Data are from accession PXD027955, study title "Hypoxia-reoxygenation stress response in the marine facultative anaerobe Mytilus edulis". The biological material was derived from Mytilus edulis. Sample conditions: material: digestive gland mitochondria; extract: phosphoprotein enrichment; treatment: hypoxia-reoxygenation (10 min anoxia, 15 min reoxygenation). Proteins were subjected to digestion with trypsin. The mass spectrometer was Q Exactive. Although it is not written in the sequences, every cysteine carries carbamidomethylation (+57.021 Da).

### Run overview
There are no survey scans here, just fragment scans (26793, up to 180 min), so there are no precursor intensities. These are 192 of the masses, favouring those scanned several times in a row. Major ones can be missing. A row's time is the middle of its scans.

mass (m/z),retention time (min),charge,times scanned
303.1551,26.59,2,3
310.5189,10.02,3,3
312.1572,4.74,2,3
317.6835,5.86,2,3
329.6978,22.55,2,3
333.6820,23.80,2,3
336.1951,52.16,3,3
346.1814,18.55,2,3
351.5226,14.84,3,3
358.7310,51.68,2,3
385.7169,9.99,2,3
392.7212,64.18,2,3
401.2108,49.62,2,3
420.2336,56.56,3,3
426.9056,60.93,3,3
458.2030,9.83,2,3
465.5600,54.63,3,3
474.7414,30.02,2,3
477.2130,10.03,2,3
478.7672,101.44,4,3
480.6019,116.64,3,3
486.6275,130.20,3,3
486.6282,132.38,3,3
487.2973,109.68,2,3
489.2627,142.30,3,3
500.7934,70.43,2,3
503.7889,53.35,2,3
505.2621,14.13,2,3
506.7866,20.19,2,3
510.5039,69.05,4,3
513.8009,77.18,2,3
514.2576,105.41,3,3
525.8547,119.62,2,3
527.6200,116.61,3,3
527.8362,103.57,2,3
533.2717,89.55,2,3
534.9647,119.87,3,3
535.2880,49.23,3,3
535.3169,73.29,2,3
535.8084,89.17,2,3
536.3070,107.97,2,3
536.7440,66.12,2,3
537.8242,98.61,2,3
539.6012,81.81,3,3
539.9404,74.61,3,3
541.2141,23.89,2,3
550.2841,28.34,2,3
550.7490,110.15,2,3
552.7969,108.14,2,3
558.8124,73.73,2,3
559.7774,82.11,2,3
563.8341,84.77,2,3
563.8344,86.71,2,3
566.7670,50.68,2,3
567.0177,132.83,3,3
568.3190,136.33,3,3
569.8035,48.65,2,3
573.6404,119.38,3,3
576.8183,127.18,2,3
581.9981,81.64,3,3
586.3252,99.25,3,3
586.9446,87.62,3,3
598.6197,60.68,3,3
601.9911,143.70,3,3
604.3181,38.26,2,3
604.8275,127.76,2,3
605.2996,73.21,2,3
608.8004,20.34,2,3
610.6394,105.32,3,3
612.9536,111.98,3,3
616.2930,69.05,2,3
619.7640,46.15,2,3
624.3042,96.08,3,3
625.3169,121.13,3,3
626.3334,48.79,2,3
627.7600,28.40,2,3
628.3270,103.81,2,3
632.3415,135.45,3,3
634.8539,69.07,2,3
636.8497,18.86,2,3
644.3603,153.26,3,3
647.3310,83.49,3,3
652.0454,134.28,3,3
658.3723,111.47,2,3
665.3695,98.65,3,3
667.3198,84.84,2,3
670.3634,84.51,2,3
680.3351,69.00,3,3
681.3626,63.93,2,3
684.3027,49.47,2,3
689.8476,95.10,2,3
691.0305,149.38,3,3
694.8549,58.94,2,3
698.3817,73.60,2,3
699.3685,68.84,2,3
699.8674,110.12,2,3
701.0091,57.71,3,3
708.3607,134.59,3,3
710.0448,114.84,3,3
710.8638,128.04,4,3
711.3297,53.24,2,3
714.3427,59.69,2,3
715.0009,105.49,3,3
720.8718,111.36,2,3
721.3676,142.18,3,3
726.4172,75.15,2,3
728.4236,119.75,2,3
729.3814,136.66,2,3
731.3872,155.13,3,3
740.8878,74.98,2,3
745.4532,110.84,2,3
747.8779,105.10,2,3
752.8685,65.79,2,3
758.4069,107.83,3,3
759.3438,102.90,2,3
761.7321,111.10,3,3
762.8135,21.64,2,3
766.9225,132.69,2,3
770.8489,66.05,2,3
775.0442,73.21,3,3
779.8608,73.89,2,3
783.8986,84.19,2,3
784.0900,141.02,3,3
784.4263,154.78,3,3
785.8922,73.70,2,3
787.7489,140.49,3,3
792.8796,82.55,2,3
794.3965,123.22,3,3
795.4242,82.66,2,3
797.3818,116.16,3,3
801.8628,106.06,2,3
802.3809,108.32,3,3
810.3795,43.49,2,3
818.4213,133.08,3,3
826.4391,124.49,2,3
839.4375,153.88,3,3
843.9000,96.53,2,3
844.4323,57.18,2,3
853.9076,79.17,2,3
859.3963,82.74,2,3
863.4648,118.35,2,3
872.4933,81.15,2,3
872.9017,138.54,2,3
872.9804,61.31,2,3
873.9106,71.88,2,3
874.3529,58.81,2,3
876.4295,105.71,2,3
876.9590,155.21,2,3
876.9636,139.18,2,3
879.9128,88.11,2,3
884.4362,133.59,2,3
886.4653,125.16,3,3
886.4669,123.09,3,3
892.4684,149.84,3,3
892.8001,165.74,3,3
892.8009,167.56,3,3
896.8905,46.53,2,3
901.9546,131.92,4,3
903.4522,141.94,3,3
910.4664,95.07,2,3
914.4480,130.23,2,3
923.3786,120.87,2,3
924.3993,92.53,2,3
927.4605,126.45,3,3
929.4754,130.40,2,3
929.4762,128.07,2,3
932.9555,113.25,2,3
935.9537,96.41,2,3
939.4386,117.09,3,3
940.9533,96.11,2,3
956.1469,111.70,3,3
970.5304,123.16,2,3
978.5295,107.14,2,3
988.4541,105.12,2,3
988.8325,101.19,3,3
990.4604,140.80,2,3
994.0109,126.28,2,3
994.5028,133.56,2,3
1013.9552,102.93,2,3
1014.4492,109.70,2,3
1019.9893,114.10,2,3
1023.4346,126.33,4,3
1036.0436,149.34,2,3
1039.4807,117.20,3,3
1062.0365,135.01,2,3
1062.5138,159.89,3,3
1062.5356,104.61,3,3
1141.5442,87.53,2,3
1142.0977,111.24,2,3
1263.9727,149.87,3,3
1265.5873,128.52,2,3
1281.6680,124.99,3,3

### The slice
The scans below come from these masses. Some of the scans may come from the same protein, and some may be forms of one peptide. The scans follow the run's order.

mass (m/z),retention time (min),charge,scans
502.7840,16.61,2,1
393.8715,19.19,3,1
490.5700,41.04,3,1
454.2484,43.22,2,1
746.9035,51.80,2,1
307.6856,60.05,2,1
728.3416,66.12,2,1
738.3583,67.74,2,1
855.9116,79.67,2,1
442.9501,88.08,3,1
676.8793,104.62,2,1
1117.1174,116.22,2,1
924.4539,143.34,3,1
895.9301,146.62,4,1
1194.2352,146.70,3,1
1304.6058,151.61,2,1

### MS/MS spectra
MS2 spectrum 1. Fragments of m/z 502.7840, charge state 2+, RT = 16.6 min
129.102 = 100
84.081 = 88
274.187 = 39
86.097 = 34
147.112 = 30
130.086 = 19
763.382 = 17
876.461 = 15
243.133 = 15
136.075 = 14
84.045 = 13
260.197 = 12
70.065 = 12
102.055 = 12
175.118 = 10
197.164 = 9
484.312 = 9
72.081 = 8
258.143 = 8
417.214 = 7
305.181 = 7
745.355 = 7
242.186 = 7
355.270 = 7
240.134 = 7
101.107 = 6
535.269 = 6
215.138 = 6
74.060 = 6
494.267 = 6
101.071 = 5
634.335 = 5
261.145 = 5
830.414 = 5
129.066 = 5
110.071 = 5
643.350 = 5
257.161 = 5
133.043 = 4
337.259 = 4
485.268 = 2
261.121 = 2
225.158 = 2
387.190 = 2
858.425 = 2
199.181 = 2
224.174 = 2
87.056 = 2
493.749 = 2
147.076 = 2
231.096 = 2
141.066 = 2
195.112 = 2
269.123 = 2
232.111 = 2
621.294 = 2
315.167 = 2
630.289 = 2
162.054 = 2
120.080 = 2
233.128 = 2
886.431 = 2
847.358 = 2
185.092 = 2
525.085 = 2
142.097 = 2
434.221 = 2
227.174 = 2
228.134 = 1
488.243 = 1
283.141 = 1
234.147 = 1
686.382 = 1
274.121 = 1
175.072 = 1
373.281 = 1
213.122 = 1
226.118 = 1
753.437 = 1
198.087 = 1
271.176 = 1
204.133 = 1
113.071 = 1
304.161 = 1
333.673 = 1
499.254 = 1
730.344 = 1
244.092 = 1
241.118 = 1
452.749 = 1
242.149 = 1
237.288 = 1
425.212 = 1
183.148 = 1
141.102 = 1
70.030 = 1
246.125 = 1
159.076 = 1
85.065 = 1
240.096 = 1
Fragment annotation: 147.112: y1; 305.181: y3; 434.221: y4; 535.269: y5; 634.335: y6; 763.382: y7; 876.461: y8; 242.186: b2; 129.102: y1-H2O; 130.086: y1-NH3; 224.174: b2-H2O; 225.158: b2-NH3; 101.107: a1; 494.267: precursor-NH3++; 72.081: immonium V; 74.060: immonium T; 84.045: immonium E-H2O; 84.081: immonium K-NH3; 86.097: immonium L/I; 102.055: immonium E
Shortlist:
1) KLEVTEGTK (high)
2) KIEKTEEK (very low)

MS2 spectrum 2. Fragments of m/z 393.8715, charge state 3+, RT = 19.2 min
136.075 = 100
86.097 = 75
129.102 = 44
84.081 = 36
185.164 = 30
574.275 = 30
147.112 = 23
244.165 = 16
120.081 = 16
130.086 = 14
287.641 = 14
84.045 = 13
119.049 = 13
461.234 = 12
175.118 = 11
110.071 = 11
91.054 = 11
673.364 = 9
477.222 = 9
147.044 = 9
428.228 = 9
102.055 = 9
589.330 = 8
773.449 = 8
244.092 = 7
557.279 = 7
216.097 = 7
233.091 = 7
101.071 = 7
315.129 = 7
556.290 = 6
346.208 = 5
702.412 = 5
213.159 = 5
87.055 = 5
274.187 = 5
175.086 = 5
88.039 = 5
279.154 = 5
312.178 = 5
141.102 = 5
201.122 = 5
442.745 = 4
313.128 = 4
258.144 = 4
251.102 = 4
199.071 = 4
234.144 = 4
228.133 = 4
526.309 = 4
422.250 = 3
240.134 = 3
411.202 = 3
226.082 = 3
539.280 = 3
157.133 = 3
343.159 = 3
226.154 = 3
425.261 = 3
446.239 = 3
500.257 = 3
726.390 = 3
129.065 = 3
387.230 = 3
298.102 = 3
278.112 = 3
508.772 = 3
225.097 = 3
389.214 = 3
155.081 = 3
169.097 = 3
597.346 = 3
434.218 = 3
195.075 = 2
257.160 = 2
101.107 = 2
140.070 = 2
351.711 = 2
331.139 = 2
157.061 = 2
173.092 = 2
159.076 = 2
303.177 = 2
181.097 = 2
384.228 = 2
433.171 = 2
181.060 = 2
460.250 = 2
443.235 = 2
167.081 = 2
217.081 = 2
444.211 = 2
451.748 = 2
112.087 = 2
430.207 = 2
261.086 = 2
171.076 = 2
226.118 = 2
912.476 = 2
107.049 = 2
Fragment annotation: 147.112: y1; 346.208: y3; 461.234: y4; 589.330: y5; 702.412: y6; 351.711: y6++; 773.449: y7; 387.230: y7++; 451.748: y8++; 508.772: y9++; 278.112: b2; 129.102: y1-H2O; 130.086: y1-NH3; 257.160: y2-H2O; 258.144: y2-NH3; 444.211: y4-NH3; 442.745: y8-H2O++; 443.235: y8-NH3++; 500.257: y9-NH3++; 261.086: b2-NH3; 315.129: int NEA; 84.045: immonium E-H2O; 84.081: immonium K-NH3; 86.097: immonium L/I; 87.055: immonium N; 88.039: immonium D; 101.071: immonium Q; 101.107: immonium K; 102.055: immonium E; 136.075: immonium Y
Shortlist:
1) YNEALKDAQK (very high)

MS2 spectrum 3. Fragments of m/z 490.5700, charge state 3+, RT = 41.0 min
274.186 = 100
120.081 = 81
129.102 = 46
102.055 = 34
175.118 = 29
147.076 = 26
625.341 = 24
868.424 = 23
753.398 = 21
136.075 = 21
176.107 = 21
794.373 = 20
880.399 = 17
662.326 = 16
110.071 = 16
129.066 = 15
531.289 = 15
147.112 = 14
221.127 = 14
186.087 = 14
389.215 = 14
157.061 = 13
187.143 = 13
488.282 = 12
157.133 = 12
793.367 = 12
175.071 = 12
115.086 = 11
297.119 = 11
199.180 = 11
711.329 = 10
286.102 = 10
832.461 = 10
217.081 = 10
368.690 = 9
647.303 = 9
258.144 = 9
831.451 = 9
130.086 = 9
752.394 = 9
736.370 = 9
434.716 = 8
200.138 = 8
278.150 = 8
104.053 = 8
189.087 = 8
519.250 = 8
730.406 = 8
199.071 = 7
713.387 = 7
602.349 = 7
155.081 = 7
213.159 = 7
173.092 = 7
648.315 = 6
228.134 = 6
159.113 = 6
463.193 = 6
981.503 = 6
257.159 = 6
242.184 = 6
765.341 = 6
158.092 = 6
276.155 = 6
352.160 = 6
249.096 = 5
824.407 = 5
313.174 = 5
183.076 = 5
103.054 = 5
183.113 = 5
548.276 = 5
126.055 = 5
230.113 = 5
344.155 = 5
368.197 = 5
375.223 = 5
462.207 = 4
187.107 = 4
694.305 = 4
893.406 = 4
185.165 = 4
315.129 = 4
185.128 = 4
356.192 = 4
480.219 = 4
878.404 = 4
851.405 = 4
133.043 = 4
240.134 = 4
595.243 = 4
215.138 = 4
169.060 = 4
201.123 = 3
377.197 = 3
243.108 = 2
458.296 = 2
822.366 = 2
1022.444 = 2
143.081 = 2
Fragment annotation: 175.118: y1; 274.186: y2; 389.215: y3; 488.282: y4; 625.341: y5; 313.174: y5++; 753.398: y6; 868.424: y7; 434.716: y7++; 981.503: y8; 548.276: y9++; 648.315: y11++; 175.071: b2; 158.092: y1-NH3; 257.159: y2-NH3; 736.370: y6-NH3; 368.197: y6-H2O++; 368.690: y6-NH3++; 851.405: y7-NH3; 157.061: b2-H2O; 286.102: b3-H2O; 147.076: a2; 297.119: int EAN-H2O; 315.129: int EAN; 352.160: int HVD; 480.219: int DQHV; 102.055: immonium E; 110.071: immonium H
Shortlist:
1) SSEANLDQHVDVR (very high)

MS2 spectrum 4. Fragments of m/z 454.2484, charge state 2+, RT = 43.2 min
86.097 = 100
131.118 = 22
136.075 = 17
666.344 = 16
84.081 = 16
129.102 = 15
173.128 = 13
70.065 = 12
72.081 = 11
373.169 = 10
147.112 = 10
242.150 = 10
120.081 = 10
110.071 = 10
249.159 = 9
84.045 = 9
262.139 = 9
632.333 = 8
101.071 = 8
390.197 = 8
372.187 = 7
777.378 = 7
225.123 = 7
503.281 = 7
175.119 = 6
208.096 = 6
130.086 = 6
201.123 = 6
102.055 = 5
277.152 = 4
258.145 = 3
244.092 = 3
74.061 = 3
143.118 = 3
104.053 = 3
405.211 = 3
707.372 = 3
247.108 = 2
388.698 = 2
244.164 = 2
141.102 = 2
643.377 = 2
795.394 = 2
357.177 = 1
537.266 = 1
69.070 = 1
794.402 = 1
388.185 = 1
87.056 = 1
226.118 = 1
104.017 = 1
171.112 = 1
Fragment annotation: 147.112: y1; 262.139: y2; 390.197: y3; 503.281: y4; 666.344: y5; 794.402: y6; 242.150: b2; 405.211: b3; 129.102: y1-H2O; 130.086: y1-NH3; 372.187: y3-H2O; 373.169: y3-NH3; 777.378: y6-NH3; 388.698: y6-H2O++; 225.123: b2-NH3; 388.185: b3-NH3; 244.092: int QD; 249.159: int YL-CO; 277.152: int YL; 357.177: int LQD; 84.045: immonium Q-NH3; 84.081: immonium K-NH3; 86.097: immonium L/I; 101.071: immonium Q; 136.075: immonium Y
Shortlist:
1) LQYLQDK (very high)

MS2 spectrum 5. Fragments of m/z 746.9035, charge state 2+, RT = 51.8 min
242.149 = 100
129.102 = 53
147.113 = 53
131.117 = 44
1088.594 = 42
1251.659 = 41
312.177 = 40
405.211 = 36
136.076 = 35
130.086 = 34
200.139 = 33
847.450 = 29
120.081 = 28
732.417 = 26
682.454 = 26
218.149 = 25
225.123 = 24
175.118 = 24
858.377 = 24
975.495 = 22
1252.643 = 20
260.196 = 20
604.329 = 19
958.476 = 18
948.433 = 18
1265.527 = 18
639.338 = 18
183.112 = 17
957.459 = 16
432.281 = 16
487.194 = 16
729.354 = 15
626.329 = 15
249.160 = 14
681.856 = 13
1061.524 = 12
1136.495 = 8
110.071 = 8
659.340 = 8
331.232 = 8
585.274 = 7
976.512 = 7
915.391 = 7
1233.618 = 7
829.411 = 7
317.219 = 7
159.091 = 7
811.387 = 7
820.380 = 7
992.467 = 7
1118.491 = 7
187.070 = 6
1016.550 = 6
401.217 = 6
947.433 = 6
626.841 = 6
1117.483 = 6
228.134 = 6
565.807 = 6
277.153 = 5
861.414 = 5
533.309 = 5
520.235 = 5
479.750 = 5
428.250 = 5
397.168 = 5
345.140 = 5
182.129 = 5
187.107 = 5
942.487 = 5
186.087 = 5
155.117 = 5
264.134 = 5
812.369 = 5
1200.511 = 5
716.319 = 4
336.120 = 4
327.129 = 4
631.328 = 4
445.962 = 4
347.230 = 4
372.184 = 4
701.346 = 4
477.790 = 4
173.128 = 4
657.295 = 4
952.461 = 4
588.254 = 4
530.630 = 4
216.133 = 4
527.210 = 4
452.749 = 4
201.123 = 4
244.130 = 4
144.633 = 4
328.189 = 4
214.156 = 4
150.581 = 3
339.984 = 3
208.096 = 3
Compared with scan 4, the neutral mass is about 585.31 Da heavier. Recurring here: that scan's b2, b3 and y1. Shifted by that mass: scan 4's y2 to 847.450 (y8 here), y4 to 1088.594 (y10 here), y5 to 1251.659 (y11 here).
Fragment annotation: 147.113: y1; 260.196: y2; 331.232: y3; 432.281: y4; 604.329: y6; 732.417: y7; 847.450: y8; 1088.594: y10; 1251.659: y11; 626.329: y11++; 242.149: b2; 405.211: b3; 1061.524: b9; 1233.618: b11; 129.102: y1-H2O; 130.086: y1-NH3; 958.476: y9-NH3; 479.750: y9-NH3++; 225.123: b2-NH3; 214.156: a2; 216.133: int DK-CO; 244.130: int DK; 249.160: int YL-CO; 277.153: int YL; 345.140: int GDTA; 520.235: int YLQD; 136.076: immonium Y
Shortlist:
1) LQYLQDKGDTAIK (very high)

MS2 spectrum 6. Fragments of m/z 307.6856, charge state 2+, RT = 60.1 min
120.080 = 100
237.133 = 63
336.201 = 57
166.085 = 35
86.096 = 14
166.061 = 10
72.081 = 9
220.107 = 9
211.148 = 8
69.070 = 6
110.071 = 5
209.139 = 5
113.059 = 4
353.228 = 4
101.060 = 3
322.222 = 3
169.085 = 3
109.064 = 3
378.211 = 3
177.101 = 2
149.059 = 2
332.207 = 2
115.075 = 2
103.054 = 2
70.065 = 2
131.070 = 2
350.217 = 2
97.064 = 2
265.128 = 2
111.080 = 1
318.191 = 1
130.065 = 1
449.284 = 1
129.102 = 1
Fragment annotation: -
Shortlist: unknown

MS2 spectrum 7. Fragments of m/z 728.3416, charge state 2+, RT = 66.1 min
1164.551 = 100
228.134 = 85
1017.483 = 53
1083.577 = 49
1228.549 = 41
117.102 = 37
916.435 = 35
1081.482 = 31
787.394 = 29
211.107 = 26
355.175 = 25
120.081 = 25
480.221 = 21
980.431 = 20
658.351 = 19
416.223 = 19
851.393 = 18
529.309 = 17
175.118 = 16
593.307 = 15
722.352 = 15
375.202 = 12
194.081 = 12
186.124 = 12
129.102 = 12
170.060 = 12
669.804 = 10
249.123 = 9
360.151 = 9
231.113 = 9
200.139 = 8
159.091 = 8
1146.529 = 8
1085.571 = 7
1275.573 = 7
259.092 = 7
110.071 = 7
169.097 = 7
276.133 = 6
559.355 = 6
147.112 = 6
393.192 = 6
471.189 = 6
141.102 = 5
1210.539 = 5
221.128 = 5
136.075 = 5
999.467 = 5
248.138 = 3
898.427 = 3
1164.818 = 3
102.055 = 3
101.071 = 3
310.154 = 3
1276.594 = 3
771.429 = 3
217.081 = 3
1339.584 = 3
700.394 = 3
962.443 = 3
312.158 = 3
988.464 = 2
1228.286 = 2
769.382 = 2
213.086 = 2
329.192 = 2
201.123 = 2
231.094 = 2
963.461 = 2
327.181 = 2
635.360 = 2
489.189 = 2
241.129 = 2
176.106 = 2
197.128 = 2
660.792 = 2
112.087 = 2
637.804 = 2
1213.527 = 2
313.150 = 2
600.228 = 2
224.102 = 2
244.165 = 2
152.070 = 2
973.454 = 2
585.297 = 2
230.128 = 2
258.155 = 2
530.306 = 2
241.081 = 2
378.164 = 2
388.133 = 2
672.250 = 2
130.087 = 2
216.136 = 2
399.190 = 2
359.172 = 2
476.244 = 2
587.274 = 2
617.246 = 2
Fragment annotation: 175.118: y1; 393.192: y3; 480.221: y4; 593.307: y5; 722.352: y6; 851.393: y7; 980.431: y8; 1081.482: y9; 1228.549: y10; 228.134: b2; 375.202: b3; 476.244: b4; 258.155: y2-CH4SO; 329.192: y3-CH4SO; 416.223: y4-CH4SO; 529.309: y5-CH4SO; 658.351: y6-CH4SO; 787.394: y7-CH4SO; 916.435: y8-CH4SO; 1017.483: y9-CH4SO; 1164.551: y10-CH4SO; 1210.539: y10-H2O; 1339.584: y11-NH3; 669.804: y11-H2O++; 211.107: b2-NH3; 587.274: b5-H2O; 200.139: a2; 378.164: int FTE; 388.133: int EEE; 101.071: immonium Q; 102.055: immonium E; 112.087: immonium R-NH3; 120.081: immonium F
Shortlist:
1) VQFTEEEISAM(ox)R (very high)

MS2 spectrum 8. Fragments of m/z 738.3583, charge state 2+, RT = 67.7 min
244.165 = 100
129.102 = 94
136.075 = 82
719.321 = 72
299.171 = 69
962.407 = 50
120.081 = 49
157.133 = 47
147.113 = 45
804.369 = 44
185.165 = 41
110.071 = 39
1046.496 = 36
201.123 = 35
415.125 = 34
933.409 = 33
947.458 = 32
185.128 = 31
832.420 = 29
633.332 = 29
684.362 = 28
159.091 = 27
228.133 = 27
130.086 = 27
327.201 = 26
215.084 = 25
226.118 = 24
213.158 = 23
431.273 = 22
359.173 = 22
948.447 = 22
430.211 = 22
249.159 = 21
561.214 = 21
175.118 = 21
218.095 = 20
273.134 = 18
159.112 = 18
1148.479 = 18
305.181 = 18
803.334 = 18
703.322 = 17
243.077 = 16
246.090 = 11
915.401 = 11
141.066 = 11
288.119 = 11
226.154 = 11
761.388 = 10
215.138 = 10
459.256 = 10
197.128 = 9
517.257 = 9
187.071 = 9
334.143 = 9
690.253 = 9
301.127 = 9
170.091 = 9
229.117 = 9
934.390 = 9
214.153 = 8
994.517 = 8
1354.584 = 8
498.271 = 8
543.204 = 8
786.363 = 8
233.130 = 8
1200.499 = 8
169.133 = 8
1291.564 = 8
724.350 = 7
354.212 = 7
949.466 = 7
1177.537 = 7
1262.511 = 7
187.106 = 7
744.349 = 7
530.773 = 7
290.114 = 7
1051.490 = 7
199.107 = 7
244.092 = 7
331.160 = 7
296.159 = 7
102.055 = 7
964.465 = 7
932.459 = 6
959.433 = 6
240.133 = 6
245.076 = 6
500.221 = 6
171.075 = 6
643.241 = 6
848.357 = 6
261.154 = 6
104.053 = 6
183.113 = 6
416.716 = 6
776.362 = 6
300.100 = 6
Fragment annotation: 147.113: y1; 244.165: y2; 517.257: y5; 703.322: y7; 804.369: y8; 933.409: y9; 1046.496: y10; 1177.537: y11; 185.128: b2; 299.171: b3; 430.211: b4; 129.102: y1-H2O; 130.086: y1-NH3; 226.154: y2-H2O; 786.363: y8-H2O; 915.401: y9-H2O; 157.133: a2; 288.119: int ETG; 359.173: int INM; 102.055: immonium E; 104.053: immonium M
Shortlist:
1) AINMLETGETGDPK (very high)

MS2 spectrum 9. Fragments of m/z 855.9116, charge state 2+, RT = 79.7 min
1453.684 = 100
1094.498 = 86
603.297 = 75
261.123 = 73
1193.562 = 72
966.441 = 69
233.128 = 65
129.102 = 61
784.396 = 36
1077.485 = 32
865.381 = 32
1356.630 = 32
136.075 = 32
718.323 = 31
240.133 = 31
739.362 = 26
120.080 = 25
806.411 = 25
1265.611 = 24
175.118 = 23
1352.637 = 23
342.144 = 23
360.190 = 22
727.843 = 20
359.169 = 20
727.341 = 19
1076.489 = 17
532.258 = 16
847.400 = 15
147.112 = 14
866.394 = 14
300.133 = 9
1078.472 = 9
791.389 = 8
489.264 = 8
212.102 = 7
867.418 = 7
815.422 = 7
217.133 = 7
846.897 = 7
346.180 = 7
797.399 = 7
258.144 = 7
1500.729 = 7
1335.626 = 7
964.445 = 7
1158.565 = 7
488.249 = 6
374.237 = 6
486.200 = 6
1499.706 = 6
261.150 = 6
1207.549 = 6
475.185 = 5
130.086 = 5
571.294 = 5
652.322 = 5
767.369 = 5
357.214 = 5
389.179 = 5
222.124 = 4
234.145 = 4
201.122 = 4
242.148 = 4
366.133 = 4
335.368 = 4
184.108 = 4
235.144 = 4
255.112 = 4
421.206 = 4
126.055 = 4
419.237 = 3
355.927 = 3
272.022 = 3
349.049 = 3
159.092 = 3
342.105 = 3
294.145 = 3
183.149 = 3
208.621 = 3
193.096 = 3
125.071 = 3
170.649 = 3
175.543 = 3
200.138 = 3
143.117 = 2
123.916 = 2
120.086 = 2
Fragment annotation: 147.112: y1; 374.237: y3; 489.264: y4; 652.322: y5; 739.362: y6; 867.418: y7; 1265.611: y11; 1352.637: y12; 1499.706: y13; 212.102: b2; 359.169: b3; 129.102: y1-H2O; 130.086: y1-NH3; 357.214: y3-NH3; 1077.485: y9-H2O; 1078.472: y9-NH3; 342.144: b3-NH3; 486.200: b5-NH3; 184.108: a2; 846.897: precursor-H2O++; 240.133: int SGL-H2O; 258.144: int SGL; 389.179: int PFSG; 120.080: immonium F; 136.075: immonium Y
Shortlist:
1) NPFSGLNNQSYDNIK (very high)

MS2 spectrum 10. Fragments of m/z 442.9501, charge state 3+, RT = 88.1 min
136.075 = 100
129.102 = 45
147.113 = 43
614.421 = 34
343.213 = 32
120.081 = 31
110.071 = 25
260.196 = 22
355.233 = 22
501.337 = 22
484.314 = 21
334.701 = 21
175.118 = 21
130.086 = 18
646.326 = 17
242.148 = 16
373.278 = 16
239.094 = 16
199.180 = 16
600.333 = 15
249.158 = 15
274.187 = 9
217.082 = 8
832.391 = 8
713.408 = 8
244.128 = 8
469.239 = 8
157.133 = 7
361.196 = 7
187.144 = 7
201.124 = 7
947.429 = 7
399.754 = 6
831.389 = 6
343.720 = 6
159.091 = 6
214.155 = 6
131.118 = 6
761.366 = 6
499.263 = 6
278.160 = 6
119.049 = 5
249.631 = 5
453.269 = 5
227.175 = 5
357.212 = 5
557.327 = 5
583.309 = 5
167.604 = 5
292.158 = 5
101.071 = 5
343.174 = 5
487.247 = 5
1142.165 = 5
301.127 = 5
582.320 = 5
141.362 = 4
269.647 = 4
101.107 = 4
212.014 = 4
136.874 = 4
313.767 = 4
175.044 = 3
Fragment annotation: 147.113: y1; 260.196: y2; 373.278: y3; 187.144: y3++; 501.337: y4; 614.421: y5; 244.128: b2; 487.247: b4; 600.333: b5; 357.212: b6++; 129.102: y1-H2O; 130.086: y1-NH3; 484.314: y4-NH3; 469.239: b4-H2O; 582.320: b5-H2O; 583.309: b5-NH3; 292.158: b5-NH3++; 101.107: a1; 355.233: int LLQ; 101.071: immonium Q
Shortlist:
1) KDKDLLLQLLK (very high)

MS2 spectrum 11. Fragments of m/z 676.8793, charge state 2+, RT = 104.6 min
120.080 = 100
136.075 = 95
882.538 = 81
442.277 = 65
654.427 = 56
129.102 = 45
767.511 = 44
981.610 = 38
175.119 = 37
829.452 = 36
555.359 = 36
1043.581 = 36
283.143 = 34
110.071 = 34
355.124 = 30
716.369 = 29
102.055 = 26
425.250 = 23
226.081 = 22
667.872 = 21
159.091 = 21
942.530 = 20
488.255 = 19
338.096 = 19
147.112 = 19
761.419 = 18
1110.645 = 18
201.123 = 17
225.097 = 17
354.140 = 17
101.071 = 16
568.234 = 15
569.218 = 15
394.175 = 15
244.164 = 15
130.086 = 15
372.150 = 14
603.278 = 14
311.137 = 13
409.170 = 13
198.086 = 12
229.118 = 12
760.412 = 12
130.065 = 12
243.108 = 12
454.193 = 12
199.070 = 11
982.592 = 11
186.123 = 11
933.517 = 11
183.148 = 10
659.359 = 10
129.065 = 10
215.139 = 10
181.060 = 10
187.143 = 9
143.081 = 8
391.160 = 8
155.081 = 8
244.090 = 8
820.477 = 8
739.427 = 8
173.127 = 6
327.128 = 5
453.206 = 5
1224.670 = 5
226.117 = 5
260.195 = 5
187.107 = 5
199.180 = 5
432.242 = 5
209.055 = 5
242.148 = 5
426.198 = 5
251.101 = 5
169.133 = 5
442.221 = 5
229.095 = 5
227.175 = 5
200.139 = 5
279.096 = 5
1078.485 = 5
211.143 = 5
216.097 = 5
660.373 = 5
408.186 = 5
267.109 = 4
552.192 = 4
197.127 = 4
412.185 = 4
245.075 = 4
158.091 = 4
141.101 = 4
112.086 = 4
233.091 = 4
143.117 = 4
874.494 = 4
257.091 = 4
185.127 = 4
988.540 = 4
Fragment annotation: 175.119: y1; 442.277: y4; 555.359: y5; 654.427: y6; 767.511: y7; 882.538: y8; 981.610: y9; 1110.645: y10; 243.108: b2; 372.150: b3; 158.091: y1-NH3; 425.250: y4-NH3; 225.097: b2-H2O; 226.081: b2-NH3; 354.140: b3-H2O; 355.124: b3-NH3; 453.206: b4-H2O; 454.193: b4-NH3; 568.234: b5-H2O; 569.218: b5-NH3; 101.071: a1; 667.872: precursor-H2O++; 102.055: immonium E; 112.086: immonium R-NH3
Shortlist:
1) QNEVDIVLPGLR (very high)

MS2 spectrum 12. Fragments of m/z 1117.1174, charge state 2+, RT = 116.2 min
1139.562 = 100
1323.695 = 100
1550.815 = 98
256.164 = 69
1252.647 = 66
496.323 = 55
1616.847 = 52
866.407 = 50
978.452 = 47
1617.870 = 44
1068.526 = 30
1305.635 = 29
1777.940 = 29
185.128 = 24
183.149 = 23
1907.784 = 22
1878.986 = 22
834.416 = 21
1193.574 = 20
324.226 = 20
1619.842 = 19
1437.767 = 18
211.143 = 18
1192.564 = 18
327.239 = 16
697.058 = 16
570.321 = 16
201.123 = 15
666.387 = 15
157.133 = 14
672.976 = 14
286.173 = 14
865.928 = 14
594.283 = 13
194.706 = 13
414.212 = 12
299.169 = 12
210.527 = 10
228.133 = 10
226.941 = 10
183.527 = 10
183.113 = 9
Fragment annotation: 496.323: y4; 1068.526: y9; 1139.562: y10; 1252.647: y11; 1323.695: y12; 1550.815: y14; 1777.940: y16; 1878.986: y17; 185.128: b2; 256.164: b3; 570.321: b6; 666.387: b7-NH3; 157.133: a2; 183.113: int VT-H2O; 201.123: int VT; 228.133: int NI; 299.169: int NLA
Shortlist:
1) ALAVTNINLAIANDEVDHLVK (very high)

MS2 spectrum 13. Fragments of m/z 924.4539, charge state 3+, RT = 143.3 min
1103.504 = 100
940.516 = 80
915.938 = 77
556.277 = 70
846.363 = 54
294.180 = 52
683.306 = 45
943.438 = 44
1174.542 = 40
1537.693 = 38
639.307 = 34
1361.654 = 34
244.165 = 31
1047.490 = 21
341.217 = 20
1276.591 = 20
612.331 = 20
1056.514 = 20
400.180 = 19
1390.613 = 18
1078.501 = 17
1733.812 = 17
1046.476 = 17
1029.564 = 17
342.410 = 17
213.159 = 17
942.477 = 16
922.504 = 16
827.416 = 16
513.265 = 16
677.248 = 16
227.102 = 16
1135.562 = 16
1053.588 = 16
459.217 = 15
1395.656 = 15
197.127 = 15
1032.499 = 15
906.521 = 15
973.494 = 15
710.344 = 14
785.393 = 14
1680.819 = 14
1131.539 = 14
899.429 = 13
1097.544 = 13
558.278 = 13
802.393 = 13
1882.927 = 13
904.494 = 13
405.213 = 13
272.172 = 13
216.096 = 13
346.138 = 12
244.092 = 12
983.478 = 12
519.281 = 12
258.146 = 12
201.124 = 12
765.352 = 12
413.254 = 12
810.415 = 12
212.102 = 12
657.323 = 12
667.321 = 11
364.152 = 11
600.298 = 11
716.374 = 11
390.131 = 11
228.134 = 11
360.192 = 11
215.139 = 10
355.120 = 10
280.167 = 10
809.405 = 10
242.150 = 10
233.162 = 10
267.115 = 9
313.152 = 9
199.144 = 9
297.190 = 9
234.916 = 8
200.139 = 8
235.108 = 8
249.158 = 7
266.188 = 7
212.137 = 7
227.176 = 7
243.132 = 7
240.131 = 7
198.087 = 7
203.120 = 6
Fragment annotation: 294.180: y2; 683.306: y5; 846.363: y6; 1046.476: y8; 1103.504: y9; 1174.542: y10; 1390.613: y12; 1537.693: y13; 1733.812: y15; 915.938: y16++; 213.159: b2; 341.217: b3; 612.331: b6; 827.416: b8; 940.516: b9; 405.213: y3-H2O; 809.405: b8-H2O; 810.415: b8-NH3; 922.504: b9-H2O; 198.087: int AGS-H2O; 216.096: int AGS; 240.131: int GSL-H2O; 258.146: int GSL; 313.152: int QSP; 346.138: int FDT-H2O; 364.152: int FDT; 390.131: int MEE; 400.180: int QSPS; 513.265: int PSSQL; 556.277: int PPVFD; 657.323: int PPVFDT
Shortlist:
1) VLQSPSSQLPPVFDTAGSLYMEEFK as its M+1 isotope (high)

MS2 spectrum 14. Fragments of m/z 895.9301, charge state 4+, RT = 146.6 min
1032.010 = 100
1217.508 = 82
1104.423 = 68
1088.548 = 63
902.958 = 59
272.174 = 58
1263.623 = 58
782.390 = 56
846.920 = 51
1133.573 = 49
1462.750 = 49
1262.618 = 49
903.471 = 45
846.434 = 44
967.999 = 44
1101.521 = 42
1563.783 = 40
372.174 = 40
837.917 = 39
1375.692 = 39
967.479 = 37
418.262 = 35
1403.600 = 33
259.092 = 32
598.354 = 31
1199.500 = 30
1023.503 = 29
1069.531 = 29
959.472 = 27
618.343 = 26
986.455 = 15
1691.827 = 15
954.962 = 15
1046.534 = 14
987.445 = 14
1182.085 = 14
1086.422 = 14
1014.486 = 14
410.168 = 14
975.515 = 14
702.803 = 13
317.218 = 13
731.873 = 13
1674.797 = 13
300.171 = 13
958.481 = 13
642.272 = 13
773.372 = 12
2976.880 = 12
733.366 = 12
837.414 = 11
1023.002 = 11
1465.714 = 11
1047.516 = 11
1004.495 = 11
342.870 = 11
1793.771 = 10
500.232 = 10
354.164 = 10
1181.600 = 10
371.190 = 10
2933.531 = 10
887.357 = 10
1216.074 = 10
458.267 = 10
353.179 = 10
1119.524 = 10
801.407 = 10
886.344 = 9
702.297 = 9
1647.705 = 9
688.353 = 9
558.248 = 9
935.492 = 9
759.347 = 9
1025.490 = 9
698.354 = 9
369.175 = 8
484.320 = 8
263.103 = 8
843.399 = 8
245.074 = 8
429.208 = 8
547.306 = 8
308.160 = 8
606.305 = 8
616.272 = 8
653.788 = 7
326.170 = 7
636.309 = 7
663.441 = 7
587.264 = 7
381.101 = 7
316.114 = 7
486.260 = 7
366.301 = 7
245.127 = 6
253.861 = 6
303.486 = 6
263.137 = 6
Fragment annotation: 317.218: y3; 418.262: y4; 547.306: y5; 618.343: y6; 733.366: y7; 975.515: y9; 1046.534: y10; 1133.573: y11; 1262.618: y12; 1375.692: y13; 688.353: y13++; 1462.750: y14; 731.873: y14++; 1563.783: y15; 782.390: y15++; 1691.827: y16; 846.434: y16++; 902.958: y17++; 967.479: y18++; 1032.010: y19++; 1088.548: y20++; 1181.600: y21++; 1104.423: b10; 1217.508: b11; 1403.600: b12; 702.297: b12++; 958.481: y9-NH3; 773.372: y15-H2O++; 1674.797: y16-NH3; 837.414: y16-H2O++; 837.917: y16-NH3++; 1023.002: y19-H2O++; 1023.503: y19-NH3++; 369.175: b3-H2O; 642.272: b6-H2O; 886.344: b8-H2O; 1086.422: b10-H2O; 1199.500: b11-H2O; 245.074: int DE; 259.092: int EE; 272.174: int LW-CO; 300.171: int LW; 316.114: int EDA; 353.179: int EIQ-H2O; 354.164: int IEE-H2O; 371.190: int EIQ; 372.174: int IEE; 429.208: int ELW; 500.232: int EEIQ; 702.803: b12++ isotope; 1263.623: y12 isotope
Shortlist:
1) EKETGDEDAELWIEEIQTSIESANKDAETGLK as its M+2 isotope (very high)

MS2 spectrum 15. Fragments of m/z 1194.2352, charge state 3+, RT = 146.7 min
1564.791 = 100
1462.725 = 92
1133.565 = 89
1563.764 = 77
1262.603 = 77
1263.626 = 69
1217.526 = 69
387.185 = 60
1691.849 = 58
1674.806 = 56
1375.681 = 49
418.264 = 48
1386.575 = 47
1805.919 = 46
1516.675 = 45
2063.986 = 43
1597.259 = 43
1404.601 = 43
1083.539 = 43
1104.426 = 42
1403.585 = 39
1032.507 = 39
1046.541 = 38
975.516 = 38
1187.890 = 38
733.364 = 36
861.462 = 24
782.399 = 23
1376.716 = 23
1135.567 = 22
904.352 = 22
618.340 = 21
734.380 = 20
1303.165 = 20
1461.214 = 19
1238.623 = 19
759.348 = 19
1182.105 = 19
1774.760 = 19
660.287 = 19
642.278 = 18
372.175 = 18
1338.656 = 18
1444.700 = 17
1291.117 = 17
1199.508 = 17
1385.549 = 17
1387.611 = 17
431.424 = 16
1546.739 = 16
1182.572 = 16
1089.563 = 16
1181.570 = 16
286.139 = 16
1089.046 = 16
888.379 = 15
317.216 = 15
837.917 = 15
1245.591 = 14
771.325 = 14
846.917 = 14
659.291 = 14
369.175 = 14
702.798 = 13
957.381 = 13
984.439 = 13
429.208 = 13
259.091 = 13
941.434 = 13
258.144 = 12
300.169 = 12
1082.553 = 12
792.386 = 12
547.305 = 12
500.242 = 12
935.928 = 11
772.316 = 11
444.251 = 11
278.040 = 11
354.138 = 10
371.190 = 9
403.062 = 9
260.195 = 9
Fragment annotation: 260.195: y2; 317.216: y3; 418.264: y4; 547.305: y5; 618.340: y6; 733.364: y7; 861.462: y8; 975.516: y9; 1046.541: y10; 1133.565: y11; 1262.603: y12; 1375.681: y13; 1462.725: y14; 1563.764: y15; 782.399: y15++; 846.917: y16++; 1805.919: y17; 2063.986: y19; 1032.507: y19++; 1089.046: y20++; 1182.105: y21++; 1238.623: y22++; 1303.165: y23++; 1338.656: y24++; 1546.739: y28++; 1597.259: y29++; 258.144: b2; 387.185: b3; 660.287: b6; 904.352: b8; 1104.426: b10; 1217.526: b11; 1403.585: b12; 1516.675: b13; 1774.760: b15; 1245.591: y12-NH3; 1444.700: y14-H2O; 1674.806: y16-H2O; 837.917: y16-H2O++; 369.175: b3-H2O; 642.278: b6-H2O; 771.325: b7-H2O; 957.381: b9-H2O; 1199.508: b11-H2O; 1386.575: b12-NH3; 935.928: b16-NH3++; 1187.890: precursor-H2O+++; 259.091: int EE; 300.169: int LW; 372.175: int IEE; 429.208: int ELW; 1404.601: b12 isotope
Shortlist:
1) EKETGDEDAELWIEEIQ(deam)TSIESANKDAETGLK as its M+1 isotope (high)

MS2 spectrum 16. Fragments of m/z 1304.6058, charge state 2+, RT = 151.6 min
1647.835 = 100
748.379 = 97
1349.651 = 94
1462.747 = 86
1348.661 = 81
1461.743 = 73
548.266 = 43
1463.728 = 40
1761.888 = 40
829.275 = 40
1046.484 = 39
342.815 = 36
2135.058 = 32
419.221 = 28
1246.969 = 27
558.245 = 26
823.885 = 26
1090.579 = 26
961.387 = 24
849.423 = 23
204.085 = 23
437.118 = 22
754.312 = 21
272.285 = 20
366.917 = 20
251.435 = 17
Fragment annotation: 419.221: y4; 548.266: y5; 748.379: y7; 849.423: y8; 1090.579: y10; 1348.661: y12; 1461.743: y13; 1647.835: y14; 829.275: b8-H2O; 1462.747: y13 isotope
Shortlist:
1) ETGDEDAELWIEEIQTSIESANK as its M+1 isotope (high)

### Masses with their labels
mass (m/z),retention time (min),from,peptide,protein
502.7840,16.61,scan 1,KLEVTEGTK,Coiled-coil domain-containing protein 189 (A0A8S3U9V2)
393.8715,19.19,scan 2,YNEALKDAQK,FAAH2 (A0A8S3QMI2)
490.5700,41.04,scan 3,SSEANLDQHVDVR,FAAH2 (A0A8S3QMI2)
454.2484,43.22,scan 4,LQYLQDK,"Ras GTPase-activating-like protein IQGAP1,Ras GTPase-activating-like protein IQGAP3,Ras GTPase-activating-like protein IQGAP2 (A0A8S3S8P5)"
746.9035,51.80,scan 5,LQYLQDKGDTAIK,"Ras GTPase-activating-like protein IQGAP1,Ras GTPase-activating-like protein IQGAP3,Ras GTPase-activating-like protein IQGAP2 (A0A8S3S8P5)"
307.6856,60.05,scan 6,no label,-
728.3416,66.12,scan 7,VQFTEEEISAM(ox)R,"Ras GTPase-activating-like protein IQGAP1,Ras GTPase-activating-like protein IQGAP3,Ras GTPase-activating-like protein IQGAP2 (A0A8S3S8P5)"
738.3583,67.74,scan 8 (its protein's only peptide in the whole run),AINMLETGETGDPK,Uncharacterized protein (A0A8S3V558) (rests on one peptide)
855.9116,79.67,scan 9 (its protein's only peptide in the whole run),NPFSGLNNQSYDNIK,non-specific serine/threonine protein kinase (A0A8S3Q152) (rests on one peptide)
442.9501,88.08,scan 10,KDKDLLLQLLK,"Ras GTPase-activating-like protein IQGAP1,Ras GTPase-activating-like protein IQGAP3,Ras GTPase-activating-like protein IQGAP2 (A0A8S3S8P5)"
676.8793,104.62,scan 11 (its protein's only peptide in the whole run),QNEVDIVLPGLR,Uncharacterized protein (A0A8S3V6S1) (rests on one peptide)
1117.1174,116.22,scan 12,ALAVTNINLAIANDEVDHLVK,"Ras GTPase-activating-like protein IQGAP1,Ras GTPase-activating-like protein IQGAP3,Ras GTPase-activating-like protein IQGAP2 (A0A8S3S8P5)"
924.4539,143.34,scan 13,VLQSPSSQLPPVFDTAGSLYMEEFK as its M+1 isotope,"Ras GTPase-activating-like protein IQGAP1,Ras GTPase-activating-like protein IQGAP3,Ras GTPase-activating-like protein IQGAP2 (A0A8S3S8P5)"
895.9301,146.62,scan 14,EKETGDEDAELWIEEIQTSIESANKDAETGLK as its M+2 isotope,"Ras GTPase-activating-like protein IQGAP1,Ras GTPase-activating-like protein IQGAP3,Ras GTPase-activating-like protein IQGAP2 (A0A8S3S8P5)"
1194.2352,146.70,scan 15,EKETGDEDAELWIEEIQ(deam)TSIESANKDAETGLK as its M+1 isotope,"Ras GTPase-activating-like protein IQGAP1,Ras GTPase-activating-like protein IQGAP3,Ras GTPase-activating-like protein IQGAP2 (A0A8S3S8P5)"
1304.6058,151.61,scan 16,ETGDEDAELWIEEIQTSIESANK as its M+1 isotope,"Ras GTPase-activating-like protein IQGAP1,Ras GTPase-activating-like protein IQGAP3,Ras GTPase-activating-like protein IQGAP2 (A0A8S3S8P5)"

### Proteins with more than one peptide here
- Scans 2 and 3: 2 peptides of FAAH2 (MEDL_12711, A0A8S3QMI2). These scans cover residues 71-80 and 269-281 of its 505 residues.
- Scans 4, 5, 7, 10, 12, 13, 14, 15 and 16: 8 peptides of Ras GTPase-activating-like protein IQGAP1,Ras GTPase-activating-like protein IQGAP3,Ras GTPase-activating-like protein IQGAP2 (MEDL_30399, A0A8S3S8P5). These scans cover residues 31-42, 195-205, 267-312, 400-431 and 590-602 of its 1441 residues.